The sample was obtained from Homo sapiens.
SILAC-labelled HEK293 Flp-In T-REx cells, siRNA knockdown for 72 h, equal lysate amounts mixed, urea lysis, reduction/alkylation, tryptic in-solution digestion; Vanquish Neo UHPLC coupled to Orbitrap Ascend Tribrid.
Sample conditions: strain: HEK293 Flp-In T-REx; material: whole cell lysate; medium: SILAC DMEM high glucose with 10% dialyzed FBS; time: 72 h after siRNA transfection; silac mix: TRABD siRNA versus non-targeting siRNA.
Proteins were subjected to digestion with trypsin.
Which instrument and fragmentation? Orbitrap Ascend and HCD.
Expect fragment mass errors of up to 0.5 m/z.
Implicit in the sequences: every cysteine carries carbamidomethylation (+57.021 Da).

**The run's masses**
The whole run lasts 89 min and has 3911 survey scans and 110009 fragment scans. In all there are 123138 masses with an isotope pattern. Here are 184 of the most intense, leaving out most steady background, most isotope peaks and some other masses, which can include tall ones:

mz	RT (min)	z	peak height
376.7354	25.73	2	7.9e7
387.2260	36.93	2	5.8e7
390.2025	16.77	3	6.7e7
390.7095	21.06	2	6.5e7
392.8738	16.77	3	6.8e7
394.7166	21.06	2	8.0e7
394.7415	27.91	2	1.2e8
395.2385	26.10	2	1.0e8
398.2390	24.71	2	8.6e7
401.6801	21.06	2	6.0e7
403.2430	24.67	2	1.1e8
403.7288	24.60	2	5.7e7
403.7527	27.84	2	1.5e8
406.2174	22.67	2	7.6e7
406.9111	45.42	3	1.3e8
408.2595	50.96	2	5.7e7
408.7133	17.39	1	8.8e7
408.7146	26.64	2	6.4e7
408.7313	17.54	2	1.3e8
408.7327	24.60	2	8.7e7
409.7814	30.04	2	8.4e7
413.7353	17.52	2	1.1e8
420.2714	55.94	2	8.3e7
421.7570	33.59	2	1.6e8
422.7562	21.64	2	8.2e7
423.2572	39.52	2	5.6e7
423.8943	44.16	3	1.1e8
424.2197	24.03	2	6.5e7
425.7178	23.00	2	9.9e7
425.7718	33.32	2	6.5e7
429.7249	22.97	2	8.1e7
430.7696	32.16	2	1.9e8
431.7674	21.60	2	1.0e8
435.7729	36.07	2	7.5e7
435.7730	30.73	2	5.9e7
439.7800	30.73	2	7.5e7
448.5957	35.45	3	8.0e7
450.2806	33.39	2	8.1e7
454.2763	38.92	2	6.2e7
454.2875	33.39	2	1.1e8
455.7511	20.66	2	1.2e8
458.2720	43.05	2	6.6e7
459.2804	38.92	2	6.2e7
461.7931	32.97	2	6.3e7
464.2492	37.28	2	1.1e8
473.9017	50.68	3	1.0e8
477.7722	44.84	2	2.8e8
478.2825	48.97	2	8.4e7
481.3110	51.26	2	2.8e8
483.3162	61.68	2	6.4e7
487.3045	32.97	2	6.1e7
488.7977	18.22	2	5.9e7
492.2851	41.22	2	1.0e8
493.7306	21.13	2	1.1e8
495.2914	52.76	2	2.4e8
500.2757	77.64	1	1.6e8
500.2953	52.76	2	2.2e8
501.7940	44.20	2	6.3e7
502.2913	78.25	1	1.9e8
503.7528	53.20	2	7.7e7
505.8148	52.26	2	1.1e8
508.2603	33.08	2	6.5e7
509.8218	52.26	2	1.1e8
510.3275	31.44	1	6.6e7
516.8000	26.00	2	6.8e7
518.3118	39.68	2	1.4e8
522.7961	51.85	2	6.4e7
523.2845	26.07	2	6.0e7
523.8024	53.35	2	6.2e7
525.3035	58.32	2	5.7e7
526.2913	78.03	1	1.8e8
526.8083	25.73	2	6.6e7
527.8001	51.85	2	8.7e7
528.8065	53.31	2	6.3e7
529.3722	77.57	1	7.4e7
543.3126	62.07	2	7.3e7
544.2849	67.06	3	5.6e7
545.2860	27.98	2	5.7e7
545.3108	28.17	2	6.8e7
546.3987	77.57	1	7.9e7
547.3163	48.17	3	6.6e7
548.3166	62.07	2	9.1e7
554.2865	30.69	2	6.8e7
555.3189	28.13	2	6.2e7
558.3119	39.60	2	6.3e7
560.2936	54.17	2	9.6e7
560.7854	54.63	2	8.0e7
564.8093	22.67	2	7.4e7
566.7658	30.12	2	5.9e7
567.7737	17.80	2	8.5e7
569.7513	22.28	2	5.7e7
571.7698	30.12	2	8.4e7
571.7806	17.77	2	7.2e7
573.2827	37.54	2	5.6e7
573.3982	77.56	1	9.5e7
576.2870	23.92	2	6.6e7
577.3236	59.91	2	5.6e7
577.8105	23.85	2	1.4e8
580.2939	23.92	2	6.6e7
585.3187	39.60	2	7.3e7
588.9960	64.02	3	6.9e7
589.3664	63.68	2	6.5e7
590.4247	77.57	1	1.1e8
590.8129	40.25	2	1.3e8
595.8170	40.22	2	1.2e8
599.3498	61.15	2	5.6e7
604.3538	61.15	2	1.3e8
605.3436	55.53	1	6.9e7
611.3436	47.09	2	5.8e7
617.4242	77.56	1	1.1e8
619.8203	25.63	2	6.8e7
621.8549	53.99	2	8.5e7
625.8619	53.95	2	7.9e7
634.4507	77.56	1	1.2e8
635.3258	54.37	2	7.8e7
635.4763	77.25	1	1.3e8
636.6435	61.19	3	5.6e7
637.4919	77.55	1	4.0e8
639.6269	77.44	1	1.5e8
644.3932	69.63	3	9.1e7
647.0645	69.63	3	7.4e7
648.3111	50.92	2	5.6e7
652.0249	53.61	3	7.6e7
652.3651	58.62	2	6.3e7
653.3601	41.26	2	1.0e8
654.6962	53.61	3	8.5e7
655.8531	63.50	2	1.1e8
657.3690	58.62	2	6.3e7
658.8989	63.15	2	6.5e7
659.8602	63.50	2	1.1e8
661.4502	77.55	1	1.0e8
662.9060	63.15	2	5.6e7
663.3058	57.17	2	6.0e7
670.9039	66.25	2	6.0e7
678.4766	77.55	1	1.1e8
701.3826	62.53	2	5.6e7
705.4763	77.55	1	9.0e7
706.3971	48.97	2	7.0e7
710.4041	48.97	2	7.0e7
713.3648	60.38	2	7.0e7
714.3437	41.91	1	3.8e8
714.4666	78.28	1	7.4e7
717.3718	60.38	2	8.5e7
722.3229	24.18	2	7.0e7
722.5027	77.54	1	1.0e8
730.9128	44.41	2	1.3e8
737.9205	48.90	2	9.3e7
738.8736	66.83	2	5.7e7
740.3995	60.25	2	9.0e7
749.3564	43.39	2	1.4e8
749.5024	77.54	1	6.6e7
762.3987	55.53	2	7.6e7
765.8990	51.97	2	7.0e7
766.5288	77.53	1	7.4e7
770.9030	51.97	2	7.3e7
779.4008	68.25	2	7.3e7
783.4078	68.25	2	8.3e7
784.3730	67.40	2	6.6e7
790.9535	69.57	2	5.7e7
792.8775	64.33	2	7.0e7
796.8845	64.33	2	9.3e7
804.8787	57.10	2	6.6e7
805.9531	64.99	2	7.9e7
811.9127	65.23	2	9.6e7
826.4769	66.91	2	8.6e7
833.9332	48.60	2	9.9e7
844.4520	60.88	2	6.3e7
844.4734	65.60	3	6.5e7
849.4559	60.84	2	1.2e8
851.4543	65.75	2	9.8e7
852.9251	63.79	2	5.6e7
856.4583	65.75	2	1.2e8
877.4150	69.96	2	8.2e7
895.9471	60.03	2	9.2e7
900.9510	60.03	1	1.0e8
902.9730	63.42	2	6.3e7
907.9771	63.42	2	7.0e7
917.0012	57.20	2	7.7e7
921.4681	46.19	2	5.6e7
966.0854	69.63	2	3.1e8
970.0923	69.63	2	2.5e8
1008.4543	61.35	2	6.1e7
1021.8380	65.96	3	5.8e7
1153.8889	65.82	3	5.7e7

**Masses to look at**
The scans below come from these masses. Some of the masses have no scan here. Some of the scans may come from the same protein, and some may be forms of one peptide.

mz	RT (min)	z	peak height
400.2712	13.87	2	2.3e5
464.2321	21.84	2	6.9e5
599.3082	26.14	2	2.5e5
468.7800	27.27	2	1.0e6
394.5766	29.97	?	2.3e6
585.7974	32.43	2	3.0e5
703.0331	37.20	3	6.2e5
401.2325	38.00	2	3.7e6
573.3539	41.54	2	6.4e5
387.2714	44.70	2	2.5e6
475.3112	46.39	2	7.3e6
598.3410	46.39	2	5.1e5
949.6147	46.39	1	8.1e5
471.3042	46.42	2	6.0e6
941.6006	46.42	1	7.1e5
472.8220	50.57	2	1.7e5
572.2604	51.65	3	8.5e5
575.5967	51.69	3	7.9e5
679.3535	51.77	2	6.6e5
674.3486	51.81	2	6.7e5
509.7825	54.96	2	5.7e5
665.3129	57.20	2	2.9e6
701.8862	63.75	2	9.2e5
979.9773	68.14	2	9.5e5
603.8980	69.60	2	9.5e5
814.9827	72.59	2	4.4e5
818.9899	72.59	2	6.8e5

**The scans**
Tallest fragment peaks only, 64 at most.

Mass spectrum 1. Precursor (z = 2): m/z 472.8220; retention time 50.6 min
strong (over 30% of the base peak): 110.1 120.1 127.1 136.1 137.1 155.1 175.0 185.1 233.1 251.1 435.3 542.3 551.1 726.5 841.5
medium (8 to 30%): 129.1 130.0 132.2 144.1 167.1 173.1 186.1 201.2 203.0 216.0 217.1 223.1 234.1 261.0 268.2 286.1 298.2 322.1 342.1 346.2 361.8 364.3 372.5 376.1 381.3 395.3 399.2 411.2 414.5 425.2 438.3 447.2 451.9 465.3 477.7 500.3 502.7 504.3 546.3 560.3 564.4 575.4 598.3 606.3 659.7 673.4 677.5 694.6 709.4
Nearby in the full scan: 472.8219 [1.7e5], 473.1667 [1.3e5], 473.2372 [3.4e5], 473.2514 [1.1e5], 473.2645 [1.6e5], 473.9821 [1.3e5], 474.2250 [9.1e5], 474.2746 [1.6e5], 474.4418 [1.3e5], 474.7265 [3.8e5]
Peptide matches:
#1 HLLTVLLK(+8) (99%)
Fragment annotation: y1 = 155.1, y2 = 268.2, y3 = 381.3, y6 = 694.6, b2 = 251.1, b3 = 364.3, b4 = 465.3, b3-H2O = 346.2, b4-H2O = 447.2, b5-H2O = 546.3, a2 = 223.1, b2-H2O or b4^2+ = 233.1, b5 or y5-NH3 = 564.4, b6 or y6-NH3 = 677.5

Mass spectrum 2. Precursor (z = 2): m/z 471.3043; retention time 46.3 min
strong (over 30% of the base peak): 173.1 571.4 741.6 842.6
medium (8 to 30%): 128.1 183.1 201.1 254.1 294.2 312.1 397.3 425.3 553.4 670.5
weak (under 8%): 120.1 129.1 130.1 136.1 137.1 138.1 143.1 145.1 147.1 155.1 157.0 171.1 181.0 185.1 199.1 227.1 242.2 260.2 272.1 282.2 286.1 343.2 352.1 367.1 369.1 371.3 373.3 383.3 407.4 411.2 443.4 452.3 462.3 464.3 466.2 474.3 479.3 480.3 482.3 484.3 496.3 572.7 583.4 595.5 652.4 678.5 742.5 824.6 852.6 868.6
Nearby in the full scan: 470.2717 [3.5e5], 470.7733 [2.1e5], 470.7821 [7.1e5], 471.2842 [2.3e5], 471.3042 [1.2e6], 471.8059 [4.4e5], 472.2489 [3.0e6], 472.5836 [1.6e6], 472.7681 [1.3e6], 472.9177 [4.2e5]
Peptide matches:
#1 VTAVPTLLK (99%)
Fragment annotation: y1 = 147.1, y2 = 260.2, y3 = 373.3, y5 = 571.4, y6 = 670.5, y7 = 741.6, y8 = 842.6, b2 = 201.1, b4 = 371.3, y2-H2O = 242.2, y5-H2O = 553.4, y6-H2O = 652.4, y8-H2O = 824.6, b2-H2O = 183.1, b3-H2O = 254.1, a2 = 173.1, y7 M+1 = 742.5

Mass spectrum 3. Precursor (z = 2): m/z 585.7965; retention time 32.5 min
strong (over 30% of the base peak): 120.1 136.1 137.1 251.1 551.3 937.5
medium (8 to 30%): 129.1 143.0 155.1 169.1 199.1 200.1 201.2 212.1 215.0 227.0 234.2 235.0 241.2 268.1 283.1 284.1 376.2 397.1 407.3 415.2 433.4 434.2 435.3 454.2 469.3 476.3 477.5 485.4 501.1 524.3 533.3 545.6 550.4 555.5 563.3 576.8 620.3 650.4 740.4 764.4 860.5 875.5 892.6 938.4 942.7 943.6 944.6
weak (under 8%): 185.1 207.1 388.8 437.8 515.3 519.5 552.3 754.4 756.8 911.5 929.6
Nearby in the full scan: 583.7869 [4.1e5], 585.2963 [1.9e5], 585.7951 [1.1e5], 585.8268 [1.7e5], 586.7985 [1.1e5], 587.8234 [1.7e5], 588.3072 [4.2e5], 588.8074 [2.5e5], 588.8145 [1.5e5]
Peptide matches:
#1 DYQNVPGIEK(+8) (99%)
Fragment annotation: y1 = 155.1, y4 = 454.2, y5 = 551.3, y6 = 650.4, y7 = 764.4, y8 = 892.6, b3 = 407.3, b5 = 620.3, y1-H2O = 137.1, y5-H2O = 533.3, y8-NH3 = 875.5, y8-H2O^2+ = 437.8, y9-H2O^2+ = 519.5, a2 = 251.1, precursor-H2O^2+ = 576.8, imm Y = 136.1, y5 M+1 = 552.3

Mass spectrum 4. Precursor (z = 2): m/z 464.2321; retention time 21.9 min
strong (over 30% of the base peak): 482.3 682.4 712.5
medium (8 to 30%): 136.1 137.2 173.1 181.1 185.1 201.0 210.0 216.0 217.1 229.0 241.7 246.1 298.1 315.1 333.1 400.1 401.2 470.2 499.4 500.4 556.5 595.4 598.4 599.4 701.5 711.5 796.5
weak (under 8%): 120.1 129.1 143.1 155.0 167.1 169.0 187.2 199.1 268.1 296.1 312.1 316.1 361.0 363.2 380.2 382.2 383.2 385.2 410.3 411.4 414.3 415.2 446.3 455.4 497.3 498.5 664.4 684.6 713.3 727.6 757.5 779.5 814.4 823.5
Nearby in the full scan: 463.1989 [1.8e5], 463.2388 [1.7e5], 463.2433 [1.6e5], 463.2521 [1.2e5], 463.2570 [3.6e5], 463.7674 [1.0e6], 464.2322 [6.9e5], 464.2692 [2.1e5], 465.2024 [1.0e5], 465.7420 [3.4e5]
Peptide matches:
#1 MNSLPAER(+10) (99%)
Fragment annotation: y1 = 185.1, y3 = 385.2, y4 = 482.3, y4^2+ = 241.7, y5 = 595.4, y5^2+ = 298.1, y6 = 682.4, y7 = 796.5, b2 = 246.1, b3 = 333.1, b4 = 446.3, y1-H2O = 167.1, y2-H2O = 296.1, y6-H2O = 664.4, y7-NH3 = 779.5, b2-NH3 = 229.0, b3-H2O = 315.1

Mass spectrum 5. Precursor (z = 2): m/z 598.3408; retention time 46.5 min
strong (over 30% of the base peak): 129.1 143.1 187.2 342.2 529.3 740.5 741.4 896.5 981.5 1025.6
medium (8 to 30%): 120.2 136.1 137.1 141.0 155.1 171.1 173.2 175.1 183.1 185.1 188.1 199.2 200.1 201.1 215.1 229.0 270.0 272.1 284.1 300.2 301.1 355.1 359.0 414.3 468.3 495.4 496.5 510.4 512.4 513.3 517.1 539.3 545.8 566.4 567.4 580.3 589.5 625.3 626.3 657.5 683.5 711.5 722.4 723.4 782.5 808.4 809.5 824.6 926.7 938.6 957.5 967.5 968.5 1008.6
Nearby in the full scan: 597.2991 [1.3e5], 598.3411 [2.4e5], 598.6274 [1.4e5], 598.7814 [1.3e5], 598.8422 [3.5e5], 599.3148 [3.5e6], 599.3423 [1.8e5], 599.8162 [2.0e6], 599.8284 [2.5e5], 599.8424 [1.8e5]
Peptide matches:
#1 AVSNINTLLDK(+8) (99%)
Fragment annotation: y1 = 155.1, y2 = 270.0, y4 = 496.5, y6 = 711.5, y7 = 824.6, y8 = 938.6, y9 = 1025.6, b2 = 171.1, b9 = 926.7, y1-H2O = 137.1, y5-NH3 = 580.3, y9-NH3 = 1008.6, b4-NH3 = 355.1, b5-NH3 = 468.3, a2 = 143.1, precursor-H2O^2+ = 589.5

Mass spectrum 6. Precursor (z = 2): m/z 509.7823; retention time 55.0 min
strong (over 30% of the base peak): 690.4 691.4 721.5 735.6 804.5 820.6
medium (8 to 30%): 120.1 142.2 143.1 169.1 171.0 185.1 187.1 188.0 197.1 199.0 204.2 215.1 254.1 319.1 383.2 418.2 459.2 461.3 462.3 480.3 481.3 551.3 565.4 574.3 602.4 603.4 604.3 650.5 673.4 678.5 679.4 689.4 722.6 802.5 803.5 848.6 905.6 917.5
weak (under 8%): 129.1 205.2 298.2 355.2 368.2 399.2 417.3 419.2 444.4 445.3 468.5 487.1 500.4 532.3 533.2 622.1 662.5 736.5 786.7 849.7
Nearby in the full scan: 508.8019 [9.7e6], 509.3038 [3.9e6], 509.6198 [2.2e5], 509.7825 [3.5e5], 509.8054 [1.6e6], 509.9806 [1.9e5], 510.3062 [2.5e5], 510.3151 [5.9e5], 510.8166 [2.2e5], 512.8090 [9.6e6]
Peptide matches:
#1 TPVFIFER(+10) (99%)
Fragment annotation: y1 = 185.1, y3 = 461.3, y4 = 574.3, y5 = 721.5, y6 = 820.6, y7 = 917.5, b2 = 199.0, b3 = 298.2, b4 = 445.3, y3-NH3 = 444.4, y6-NH3 = 803.5, a2 = 171.0, a4 = 417.3, imm F = 120.1, y5 M+1 = 722.6

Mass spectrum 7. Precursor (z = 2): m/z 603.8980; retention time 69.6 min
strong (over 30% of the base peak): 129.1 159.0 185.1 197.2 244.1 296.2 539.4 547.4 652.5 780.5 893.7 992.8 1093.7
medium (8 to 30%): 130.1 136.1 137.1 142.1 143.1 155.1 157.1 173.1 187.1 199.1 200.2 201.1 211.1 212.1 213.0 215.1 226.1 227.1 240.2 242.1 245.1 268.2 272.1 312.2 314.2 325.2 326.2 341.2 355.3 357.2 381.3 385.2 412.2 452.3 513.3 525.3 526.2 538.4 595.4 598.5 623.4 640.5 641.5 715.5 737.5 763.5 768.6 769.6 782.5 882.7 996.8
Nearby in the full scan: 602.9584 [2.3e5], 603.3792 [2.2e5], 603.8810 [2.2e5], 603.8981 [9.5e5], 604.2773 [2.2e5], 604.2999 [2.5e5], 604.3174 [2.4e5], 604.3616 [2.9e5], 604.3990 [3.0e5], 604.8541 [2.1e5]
Peptide matches:
#1 ITVLQLSALLK(+8) (99%)
Fragment annotation: y1 = 155.1, y2 = 268.2, y3 = 381.3, y4 = 452.3, y5 = 539.4, y6 = 652.5, y7 = 780.5, y8 = 893.7, y9 = 992.8, y10 = 1093.7, y10^2+ = 547.4, b2 = 215.1, b3 = 314.2, y1-H2O = 137.1, b2-H2O = 197.2, b3-H2O = 296.2, b7-H2O = 737.5, a2 = 187.1, a6 = 640.5, b5-NH3 or y10-H2O^2+ = 538.4

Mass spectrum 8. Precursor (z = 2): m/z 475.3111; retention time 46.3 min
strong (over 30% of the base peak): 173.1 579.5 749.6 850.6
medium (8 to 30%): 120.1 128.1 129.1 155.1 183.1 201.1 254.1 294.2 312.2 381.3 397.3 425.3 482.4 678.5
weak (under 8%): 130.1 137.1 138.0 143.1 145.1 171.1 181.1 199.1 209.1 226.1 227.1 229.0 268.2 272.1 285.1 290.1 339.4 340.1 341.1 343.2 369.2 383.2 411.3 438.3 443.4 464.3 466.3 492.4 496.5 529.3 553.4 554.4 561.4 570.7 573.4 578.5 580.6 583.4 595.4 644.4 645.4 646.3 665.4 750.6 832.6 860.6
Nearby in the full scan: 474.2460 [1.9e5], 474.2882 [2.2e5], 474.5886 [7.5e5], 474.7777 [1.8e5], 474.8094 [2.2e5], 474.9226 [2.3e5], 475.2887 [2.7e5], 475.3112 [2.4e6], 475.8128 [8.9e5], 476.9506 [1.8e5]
Against scan 2, the neutral mass is about 8.01 Da heavier. Recurring here: scan 2's b2. Moved by the same mass: scan 2's y1 to 155.1, y2 to 268.2, y3 to 381.3, y5 to 579.5, y6 to 678.5.
Peptide matches:
#1 VTAVPTLLK(+8) (99%)
Fragment annotation: y1 = 155.1, y2 = 268.2, y3 = 381.3, y4 = 482.4, y5 = 579.5, y6 = 678.5, y7 = 749.6, y8 = 850.6, b2 = 201.1, b3 = 272.1, y1-H2O = 137.1, y4-H2O = 464.3, y5-H2O = 561.4, y8-H2O = 832.6, b2-H2O = 183.1, b3-H2O = 254.1, a2 = 173.1, a4 = 343.2, y5 M+1 = 580.6, y7 M+1 = 750.6

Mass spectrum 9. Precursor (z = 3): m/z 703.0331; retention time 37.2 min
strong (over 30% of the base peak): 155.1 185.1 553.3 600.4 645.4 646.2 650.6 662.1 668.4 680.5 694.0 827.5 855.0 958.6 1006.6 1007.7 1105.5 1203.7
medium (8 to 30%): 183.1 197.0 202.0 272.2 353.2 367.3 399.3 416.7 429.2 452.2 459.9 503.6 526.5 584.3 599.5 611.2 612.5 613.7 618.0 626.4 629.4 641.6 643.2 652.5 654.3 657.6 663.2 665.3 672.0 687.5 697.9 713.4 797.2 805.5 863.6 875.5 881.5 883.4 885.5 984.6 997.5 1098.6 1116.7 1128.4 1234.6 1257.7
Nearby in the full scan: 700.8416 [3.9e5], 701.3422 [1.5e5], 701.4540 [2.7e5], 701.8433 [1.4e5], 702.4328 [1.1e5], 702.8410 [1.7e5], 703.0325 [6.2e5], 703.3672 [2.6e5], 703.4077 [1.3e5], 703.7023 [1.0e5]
Peptide matches:
#1 LGEVVNTHGPVEPDK(+8)DNIR(+10) (99%)
Fragment annotation: y1 = 185.1, y7 = 875.5, y11 = 1257.7, y11^2+ = 629.4, y12^2+ = 697.9, y14^2+ = 805.5, y15^2+ = 855.0, y18^2+ = 997.5, b4 = 399.3, b6 = 612.5, b7 = 713.4, b13^2+ = 665.3, a3 = 272.2, a6 = 584.3

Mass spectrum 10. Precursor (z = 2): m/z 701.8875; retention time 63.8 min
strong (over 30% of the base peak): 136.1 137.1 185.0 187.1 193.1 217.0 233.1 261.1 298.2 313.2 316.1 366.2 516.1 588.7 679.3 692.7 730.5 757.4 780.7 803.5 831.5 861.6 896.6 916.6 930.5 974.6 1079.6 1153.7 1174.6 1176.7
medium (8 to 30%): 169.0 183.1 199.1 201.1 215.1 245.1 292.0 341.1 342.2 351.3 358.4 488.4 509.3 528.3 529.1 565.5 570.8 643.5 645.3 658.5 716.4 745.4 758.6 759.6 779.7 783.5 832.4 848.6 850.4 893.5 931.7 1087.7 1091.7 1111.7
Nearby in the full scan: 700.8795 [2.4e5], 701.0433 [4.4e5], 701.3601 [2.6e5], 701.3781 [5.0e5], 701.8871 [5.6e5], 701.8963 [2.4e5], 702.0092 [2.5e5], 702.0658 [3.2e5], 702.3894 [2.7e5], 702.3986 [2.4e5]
Peptide matches:
#1 IIPYLSFGEVEK(+8) (99%)
Fragment annotation: y6 = 716.4, y7 = 803.5, y8 = 916.6, y9 = 1079.6, y10 = 1176.7, y11^2+ = 645.3, a2 = 199.1, a10 = 1091.7, precursor-H2O^2+ = 692.7, imm Y = 136.1

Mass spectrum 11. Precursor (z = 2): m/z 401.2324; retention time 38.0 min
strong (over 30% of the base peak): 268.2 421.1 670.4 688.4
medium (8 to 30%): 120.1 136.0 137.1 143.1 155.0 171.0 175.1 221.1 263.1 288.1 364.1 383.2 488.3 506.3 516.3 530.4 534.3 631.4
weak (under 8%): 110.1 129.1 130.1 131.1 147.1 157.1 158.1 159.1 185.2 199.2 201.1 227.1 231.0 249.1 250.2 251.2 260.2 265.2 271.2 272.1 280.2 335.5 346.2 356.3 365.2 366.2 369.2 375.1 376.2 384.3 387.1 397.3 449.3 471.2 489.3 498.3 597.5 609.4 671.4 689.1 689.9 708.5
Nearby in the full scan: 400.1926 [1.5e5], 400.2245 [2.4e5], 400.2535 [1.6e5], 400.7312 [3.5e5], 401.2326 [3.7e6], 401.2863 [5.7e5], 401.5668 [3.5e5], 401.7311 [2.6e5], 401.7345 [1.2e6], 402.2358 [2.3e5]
Peptide matches:
#1 IGTFDLK(+8) (99%)
Fragment annotation: y1 = 155.0, y2 = 268.2, y3 = 383.2, y4 = 530.4, y5 = 631.4, y6 = 688.4, b2 = 171.0, b3 = 272.1, b5 = 534.3, y1-H2O = 137.1, y2-H2O = 250.2, y3-NH3 = 366.2, y6-H2O = 670.4, b5-H2O = 516.3, a2 = 143.1, a5 = 506.3, imm F = 120.1, y3 M+1 = 384.3

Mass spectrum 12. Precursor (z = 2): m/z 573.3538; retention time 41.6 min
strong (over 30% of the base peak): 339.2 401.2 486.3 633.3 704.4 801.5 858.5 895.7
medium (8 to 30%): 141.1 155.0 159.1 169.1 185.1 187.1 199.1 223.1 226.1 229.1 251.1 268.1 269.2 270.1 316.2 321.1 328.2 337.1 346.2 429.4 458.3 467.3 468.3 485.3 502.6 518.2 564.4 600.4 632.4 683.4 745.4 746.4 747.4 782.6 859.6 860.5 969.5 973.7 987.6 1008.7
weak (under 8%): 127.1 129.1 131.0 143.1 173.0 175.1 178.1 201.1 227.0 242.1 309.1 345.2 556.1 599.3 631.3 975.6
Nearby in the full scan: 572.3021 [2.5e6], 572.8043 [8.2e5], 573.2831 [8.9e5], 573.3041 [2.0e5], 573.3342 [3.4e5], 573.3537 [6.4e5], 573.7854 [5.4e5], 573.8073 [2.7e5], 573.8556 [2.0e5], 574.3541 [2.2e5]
Peptide matches:
#1 HILVSQGLIR(+10) (90%)
Fragment annotation: y1 = 185.1, y4 = 468.3, y6 = 683.4, y7 = 782.6, y8 = 895.7, y9 = 1008.7, b2 = 251.1, b3-H2O = 346.2, a2 = 223.1, precursor-H2O^2+ = 564.4

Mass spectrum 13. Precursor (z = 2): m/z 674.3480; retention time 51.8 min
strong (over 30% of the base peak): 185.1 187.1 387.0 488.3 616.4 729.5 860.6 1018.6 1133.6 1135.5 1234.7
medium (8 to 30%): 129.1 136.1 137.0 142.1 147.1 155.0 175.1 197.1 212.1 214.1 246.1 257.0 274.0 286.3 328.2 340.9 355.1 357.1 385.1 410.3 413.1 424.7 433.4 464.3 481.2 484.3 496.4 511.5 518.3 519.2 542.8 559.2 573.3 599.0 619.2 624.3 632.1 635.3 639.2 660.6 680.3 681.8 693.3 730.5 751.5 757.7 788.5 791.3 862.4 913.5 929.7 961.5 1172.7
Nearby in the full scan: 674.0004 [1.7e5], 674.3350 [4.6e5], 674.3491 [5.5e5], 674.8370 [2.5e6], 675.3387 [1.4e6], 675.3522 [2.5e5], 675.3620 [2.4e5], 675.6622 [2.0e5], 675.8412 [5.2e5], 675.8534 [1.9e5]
Peptide matches:
#1 ITDGTMLQAIER (99%)
Fragment annotation: y1 = 175.1, y5 = 616.4, y6 = 729.5, y7 = 860.6, y8 = 961.5, y9 = 1018.6, y10 = 1133.6, y11 = 1234.7, b6 = 619.2, b9-H2O = 913.5, a2 = 187.1, y4 or b5 = 488.3, y6 M+1 = 730.5

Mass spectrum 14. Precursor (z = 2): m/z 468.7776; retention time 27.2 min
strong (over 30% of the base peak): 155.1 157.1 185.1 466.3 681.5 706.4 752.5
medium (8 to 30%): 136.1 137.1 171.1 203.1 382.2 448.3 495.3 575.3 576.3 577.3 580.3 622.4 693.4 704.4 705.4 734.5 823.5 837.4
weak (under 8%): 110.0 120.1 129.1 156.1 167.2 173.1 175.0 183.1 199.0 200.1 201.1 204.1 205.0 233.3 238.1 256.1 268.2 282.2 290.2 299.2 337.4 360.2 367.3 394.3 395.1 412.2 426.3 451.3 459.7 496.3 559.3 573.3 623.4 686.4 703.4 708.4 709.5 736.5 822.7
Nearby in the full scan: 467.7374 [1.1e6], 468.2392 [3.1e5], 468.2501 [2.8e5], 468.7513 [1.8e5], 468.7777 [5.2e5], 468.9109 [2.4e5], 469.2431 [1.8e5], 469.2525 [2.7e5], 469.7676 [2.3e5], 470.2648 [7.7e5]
Peptide matches:
#1 ALATNPALR(+10) (99%)
Fragment annotation: y4 = 466.3, y5 = 580.3, y6 = 681.5, y7 = 752.5, b3 = 256.1, y4-H2O = 448.3, b3-H2O = 238.1, a2 = 157.1, y1 or b2 = 185.1, b8-H2O or y7-H2O = 734.5

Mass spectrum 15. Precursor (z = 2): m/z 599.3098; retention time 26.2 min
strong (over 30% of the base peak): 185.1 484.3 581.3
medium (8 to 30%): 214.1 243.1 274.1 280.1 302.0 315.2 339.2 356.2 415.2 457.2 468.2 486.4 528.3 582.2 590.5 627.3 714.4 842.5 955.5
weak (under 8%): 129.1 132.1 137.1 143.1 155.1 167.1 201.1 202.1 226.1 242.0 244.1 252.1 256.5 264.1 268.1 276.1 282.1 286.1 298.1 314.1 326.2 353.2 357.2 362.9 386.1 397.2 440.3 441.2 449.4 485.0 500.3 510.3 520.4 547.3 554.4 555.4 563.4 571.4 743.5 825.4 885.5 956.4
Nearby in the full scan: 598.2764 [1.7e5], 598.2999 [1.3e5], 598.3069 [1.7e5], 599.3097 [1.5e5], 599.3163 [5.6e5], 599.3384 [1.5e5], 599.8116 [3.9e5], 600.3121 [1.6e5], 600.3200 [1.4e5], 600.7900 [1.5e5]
Peptide matches:
#1 NQLQSVAAACK(+8) (99%)
Fragment annotation: y1 = 155.1, y2 = 315.2, y3 = 386.1, y4 = 457.2, y5 = 528.3, y6 = 627.3, y7 = 714.4, y8 = 842.5, y9 = 955.5, b2 = 243.1, b3 = 356.2, b4 = 484.3, b5 = 571.4, y1-H2O = 137.1, y2-NH3 = 298.1, y5-H2O = 510.3, y8-NH3 = 825.4, b2-NH3 = 226.1, b3-NH3 = 339.2, precursor-H2O^2+ = 590.5, y9 M+1 = 956.4

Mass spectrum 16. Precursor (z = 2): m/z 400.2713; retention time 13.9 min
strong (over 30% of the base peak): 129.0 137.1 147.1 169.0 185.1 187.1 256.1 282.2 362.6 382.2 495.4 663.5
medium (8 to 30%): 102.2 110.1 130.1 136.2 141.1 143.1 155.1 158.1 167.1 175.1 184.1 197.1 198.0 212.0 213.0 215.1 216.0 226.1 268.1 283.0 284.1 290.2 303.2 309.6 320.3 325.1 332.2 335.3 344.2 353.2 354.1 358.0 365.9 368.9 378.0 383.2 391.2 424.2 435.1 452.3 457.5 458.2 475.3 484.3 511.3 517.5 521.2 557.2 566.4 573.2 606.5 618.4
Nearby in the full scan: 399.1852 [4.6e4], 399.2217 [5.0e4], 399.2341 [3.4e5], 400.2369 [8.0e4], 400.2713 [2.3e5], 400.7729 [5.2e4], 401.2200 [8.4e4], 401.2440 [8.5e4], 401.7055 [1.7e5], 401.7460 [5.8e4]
Peptide matches:
#1 K(+8)APAVVAK(+8) (75%)
Fragment annotation: y1 = 155.1, y2 = 226.1, y3 = 325.1, y4 = 424.2, y5 = 495.4, y7 = 663.5, b5 = 475.3, y1-H2O = 137.1, precursor-H2O^2+ = 391.2

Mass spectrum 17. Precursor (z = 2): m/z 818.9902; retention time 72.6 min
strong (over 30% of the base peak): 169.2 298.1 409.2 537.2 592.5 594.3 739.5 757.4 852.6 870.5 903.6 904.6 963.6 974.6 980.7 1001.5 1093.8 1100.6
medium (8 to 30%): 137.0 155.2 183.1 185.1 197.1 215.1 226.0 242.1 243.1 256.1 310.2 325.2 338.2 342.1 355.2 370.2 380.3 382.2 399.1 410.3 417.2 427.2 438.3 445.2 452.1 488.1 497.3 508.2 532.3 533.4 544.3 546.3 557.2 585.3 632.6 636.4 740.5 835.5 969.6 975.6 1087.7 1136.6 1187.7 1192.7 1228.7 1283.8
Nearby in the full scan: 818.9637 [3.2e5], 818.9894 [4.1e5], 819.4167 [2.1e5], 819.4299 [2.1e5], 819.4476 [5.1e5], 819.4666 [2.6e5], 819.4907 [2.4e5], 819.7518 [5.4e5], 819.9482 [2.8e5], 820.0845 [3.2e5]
Peptide matches:
#1 TTLEVLQLFPINIK(+8) (99%)
Fragment annotation: y1 = 155.2, y3 = 382.2, y5 = 592.5, y6 = 739.5, y7 = 852.6, y8 = 980.7, y9 = 1093.8, y10 = 1192.7, b4 = 445.2, b5 = 544.3, b2-H2O = 185.1, b4-H2O = 427.2, y6 M+1 = 740.5

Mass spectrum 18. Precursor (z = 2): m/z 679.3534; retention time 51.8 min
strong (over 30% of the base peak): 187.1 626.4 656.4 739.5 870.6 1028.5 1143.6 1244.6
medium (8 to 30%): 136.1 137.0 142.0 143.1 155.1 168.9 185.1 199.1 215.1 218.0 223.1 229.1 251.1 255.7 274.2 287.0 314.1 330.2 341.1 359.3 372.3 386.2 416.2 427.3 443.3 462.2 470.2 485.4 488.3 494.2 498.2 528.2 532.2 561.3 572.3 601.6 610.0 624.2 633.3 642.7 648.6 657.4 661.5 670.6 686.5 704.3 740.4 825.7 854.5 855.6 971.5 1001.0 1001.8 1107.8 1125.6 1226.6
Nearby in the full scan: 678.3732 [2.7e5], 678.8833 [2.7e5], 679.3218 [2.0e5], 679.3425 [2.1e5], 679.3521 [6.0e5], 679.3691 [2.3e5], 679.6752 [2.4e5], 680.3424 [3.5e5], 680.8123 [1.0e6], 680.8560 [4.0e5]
Compared with scan 13, this peptide measures about 10.01 Da heavier. Shifted by that mass: that scan's y1 to 185.1, y5 to 626.4, y6 to 739.5, y7 to 870.6, y8 to 971.5.
Peptide matches:
#1 ITDGTMLQAIER(+10) (99%)
Fragment annotation: y1 = 185.1, y2 = 314.1, y3 = 427.3, y4 = 498.2, y5 = 626.4, y6 = 739.5, y7 = 870.6, y8 = 971.5, y9 = 1028.5, y10 = 1143.6, y10^2+ = 572.3, y11 = 1244.6, b2 = 215.1, b3 = 330.2, b5 = 488.3, y10-H2O = 1125.6, b5-H2O = 470.2, a2 = 187.1, a4 = 359.3, precursor-H2O^2+ = 670.6, y6 M+1 = 740.4

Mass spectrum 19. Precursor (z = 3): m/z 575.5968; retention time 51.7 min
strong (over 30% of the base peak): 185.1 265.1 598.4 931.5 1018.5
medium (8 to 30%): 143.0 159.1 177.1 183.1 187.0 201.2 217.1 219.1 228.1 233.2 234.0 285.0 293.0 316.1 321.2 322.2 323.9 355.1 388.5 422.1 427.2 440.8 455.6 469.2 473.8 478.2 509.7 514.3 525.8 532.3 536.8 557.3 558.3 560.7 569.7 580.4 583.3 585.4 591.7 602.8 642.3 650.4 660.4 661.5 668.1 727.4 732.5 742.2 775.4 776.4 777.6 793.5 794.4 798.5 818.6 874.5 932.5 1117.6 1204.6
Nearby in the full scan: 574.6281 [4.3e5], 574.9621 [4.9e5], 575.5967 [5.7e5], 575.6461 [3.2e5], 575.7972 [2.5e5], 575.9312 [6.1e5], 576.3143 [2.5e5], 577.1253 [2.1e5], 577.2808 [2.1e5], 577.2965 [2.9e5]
Peptide matches:
#1 YEEVSVSGFEEFHR(+10) (99%)
Fragment annotation: y1 = 185.1, y2 = 322.2, y3 = 469.2, y4 = 598.4, y5 = 727.4, y6 = 874.5, y7 = 931.5, y8 = 1018.5, y8^2+ = 509.7, y9 = 1117.6, y10 = 1204.6, y10^2+ = 602.8, b3 = 422.1, b7-H2O = 776.4, a2 = 265.1, precursor-H2O^3+ = 569.7, y7 M+1 = 932.5

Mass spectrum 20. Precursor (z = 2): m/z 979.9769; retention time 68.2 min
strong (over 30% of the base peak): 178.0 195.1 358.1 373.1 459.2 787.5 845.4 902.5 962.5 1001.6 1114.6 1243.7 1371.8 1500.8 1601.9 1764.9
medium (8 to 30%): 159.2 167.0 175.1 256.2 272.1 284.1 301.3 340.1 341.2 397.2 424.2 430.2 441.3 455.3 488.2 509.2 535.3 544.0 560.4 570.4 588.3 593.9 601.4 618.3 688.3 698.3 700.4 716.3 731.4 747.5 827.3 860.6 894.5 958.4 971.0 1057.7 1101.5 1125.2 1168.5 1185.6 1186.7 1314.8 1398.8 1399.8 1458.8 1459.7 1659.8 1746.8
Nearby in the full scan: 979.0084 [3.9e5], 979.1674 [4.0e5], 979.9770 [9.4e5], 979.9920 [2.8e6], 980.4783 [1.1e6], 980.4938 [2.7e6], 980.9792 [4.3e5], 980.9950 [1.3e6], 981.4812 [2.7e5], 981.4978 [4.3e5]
Peptide matches:
#1 FGIGDGNLQYYLYNWK(+8) (90%)
Fragment annotation: y2 = 341.2, y3 = 455.3, y4 = 618.3, y5 = 731.4, y6 = 894.5, y7 = 1057.7, y8 = 1185.6, b9 = 902.5, y4-NH3 = 601.4, y8-NH3 = 1168.5, b14-NH3 = 1601.9, precursor-H2O^2+ = 971.0, imm W = 159.2

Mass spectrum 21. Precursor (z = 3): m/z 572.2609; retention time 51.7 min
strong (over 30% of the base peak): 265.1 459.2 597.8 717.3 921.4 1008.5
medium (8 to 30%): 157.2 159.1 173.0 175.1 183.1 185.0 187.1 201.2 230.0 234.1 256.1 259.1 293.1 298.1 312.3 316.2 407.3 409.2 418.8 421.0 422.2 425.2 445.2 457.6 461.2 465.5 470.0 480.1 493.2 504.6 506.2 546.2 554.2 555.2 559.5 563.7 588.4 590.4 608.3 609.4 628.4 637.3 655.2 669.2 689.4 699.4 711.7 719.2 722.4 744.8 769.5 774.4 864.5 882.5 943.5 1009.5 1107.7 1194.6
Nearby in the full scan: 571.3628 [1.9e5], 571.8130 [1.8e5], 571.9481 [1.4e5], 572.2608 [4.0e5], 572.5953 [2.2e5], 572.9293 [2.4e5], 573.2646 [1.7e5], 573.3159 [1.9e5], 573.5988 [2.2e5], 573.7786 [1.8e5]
Against scan 19, the neutral mass is about 10.01 Da lighter. Shared peaks include that scan's b3. Shifted by that mass: scan 19's y1 to 175.1, y2 to 312.3, y3 to 459.2, y4 to 588.4, y5 to 717.3.
Peptide matches:
#1 YEEVSVSGFEEFHR (99%)
Fragment annotation: y1 = 175.1, y2 = 312.3, y3 = 459.2, y4 = 588.4, y5 = 717.3, y6 = 864.5, y7 = 921.4, y7^2+ = 461.2, y8 = 1008.5, y8^2+ = 504.6, y9^2+ = 554.2, y10 = 1194.6, y10^2+ = 597.8, b2 = 293.1, b3 = 422.2, b5 = 608.3, a2 = 265.1, a4 = 493.2, y8 M+1 = 1009.5

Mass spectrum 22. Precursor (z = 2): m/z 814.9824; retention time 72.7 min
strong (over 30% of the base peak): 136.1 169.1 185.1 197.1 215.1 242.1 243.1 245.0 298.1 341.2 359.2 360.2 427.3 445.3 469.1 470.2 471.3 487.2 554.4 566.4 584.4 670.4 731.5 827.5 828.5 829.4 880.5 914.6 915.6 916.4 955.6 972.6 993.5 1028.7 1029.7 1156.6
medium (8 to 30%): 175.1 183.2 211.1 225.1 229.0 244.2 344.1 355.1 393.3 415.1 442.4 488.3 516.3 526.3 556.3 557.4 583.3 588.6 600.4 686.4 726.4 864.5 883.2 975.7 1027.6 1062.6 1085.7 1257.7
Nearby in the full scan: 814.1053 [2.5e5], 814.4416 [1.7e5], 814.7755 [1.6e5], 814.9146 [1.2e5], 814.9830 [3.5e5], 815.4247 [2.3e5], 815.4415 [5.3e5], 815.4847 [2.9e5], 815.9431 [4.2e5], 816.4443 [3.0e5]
Compared with scan 17, the neutral mass is about 8.02 Da lighter. Shared peaks include scan 17's b4. Shifted by that mass: scan 17's y5 to 584.4, y6 to 731.5, y8 to 972.6, y9 to 1085.7.
Peptide matches:
#1 TTLEVLQLFPINIK (90%)
Fragment annotation: y4 = 487.2, y5 = 584.4, y6 = 731.5, y8 = 972.6, y9 = 1085.7, b4 = 445.3, y2-H2O = 242.1, y5-H2O = 566.4, b2-H2O = 185.1, b4-H2O = 427.3, b5-H2O = 526.3, b9-H2O = 1027.6, a2 = 175.1, a5 = 516.3

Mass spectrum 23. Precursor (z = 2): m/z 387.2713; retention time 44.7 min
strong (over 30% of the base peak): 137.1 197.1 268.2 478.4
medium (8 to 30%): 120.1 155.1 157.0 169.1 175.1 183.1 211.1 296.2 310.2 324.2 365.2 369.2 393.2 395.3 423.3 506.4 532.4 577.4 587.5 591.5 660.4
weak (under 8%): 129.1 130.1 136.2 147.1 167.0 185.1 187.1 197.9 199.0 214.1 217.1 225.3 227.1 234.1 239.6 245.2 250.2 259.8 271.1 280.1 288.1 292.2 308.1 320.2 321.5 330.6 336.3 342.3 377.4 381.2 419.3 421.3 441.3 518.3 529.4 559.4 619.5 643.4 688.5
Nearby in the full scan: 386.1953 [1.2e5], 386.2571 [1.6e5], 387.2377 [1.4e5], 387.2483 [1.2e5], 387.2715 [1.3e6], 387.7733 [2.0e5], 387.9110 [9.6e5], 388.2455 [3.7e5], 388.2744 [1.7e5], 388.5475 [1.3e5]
Peptide matches:
#1 VPVLIPK(+8) (90%)
Fragment annotation: y1 = 155.1, y3 = 365.2, y4 = 478.4, y5 = 577.4, b2 = 197.1, b3 = 296.2, b6 = 619.5, y1-H2O = 137.1, y2-H2O = 234.1, a2 = 169.1, a3 = 268.2

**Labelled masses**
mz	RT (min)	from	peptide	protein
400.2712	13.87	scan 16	K(+8)APAVVAK(+8) (uncertain)	TTN, if the peptide is right
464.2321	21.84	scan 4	MNSLPAER(+10)	NMT1
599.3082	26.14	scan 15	NQLQSVAAACK(+8)	UBR4
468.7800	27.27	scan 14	ALATNPALR(+10)	UBR4
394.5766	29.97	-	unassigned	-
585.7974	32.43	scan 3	DYQNVPGIEK(+8)	MRPS15
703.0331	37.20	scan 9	LGEVVNTHGPVEPDK(+8)DNIR(+10)	NMT1
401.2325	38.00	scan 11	IGTFDLK(+8)	LBR
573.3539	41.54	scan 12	HILVSQGLIR(+10)	UBR4
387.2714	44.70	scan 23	VPVLIPK(+8)	TTN
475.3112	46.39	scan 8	VTAVPTLLK(+8)	TXNDC17
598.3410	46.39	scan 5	AVSNINTLLDK(+8)	UBR4
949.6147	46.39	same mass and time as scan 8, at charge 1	VTAVPTLLK(+8)	TXNDC17
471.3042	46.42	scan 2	VTAVPTLLK	TXNDC17
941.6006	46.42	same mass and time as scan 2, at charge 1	VTAVPTLLK	TXNDC17
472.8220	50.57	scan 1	HLLTVLLK(+8)	UBR4
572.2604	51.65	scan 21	YEEVSVSGFEEFHR	TXNDC17
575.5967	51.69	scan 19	YEEVSVSGFEEFHR(+10)	TXNDC17
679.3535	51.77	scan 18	ITDGTMLQAIER(+10)	COPG2
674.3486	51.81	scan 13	ITDGTMLQAIER	COPG2
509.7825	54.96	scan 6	TPVFIFER(+10)	UBR4
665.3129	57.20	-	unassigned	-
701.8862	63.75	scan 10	IIPYLSFGEVEK(+8)	UBR4
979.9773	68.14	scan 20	FGIGDGNLQYYLYNWK(+8)	NMT1
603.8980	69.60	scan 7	ITVLQLSALLK(+8)	UBR4
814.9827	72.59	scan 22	TTLEVLQLFPINIK	UBR4
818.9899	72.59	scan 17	TTLEVLQLFPINIK(+8)	UBR4

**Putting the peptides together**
- Scans 1, 5, 6, 7, 10, 12, 14, 15, 17 and 22: 9 peptides of E3 ubiquitin-protein ligase UBR4 (UBR4, Q5T4S7). These scans cover residues 95-105, 1921-1931, 2139-2152, 3735-3745, 3889-3907, 4327-4334, 4503-4510 and 4619-4630 of its 5183 residues.
- Scans 2, 8, 19 and 21: 2 peptides of Thioredoxin domain-containing protein 17 (TXNDC17, Q9BRA2). These scans cover residues 4-17 and 90-98 of its 123 residues.
- Scans 4, 9 and 20: 3 peptides of Glycylpeptide N-tetradecanoyltransferase 1 (NMT1, P30419). These scans cover residues 81-88, 128-146 and 467-482 of its 496 residues.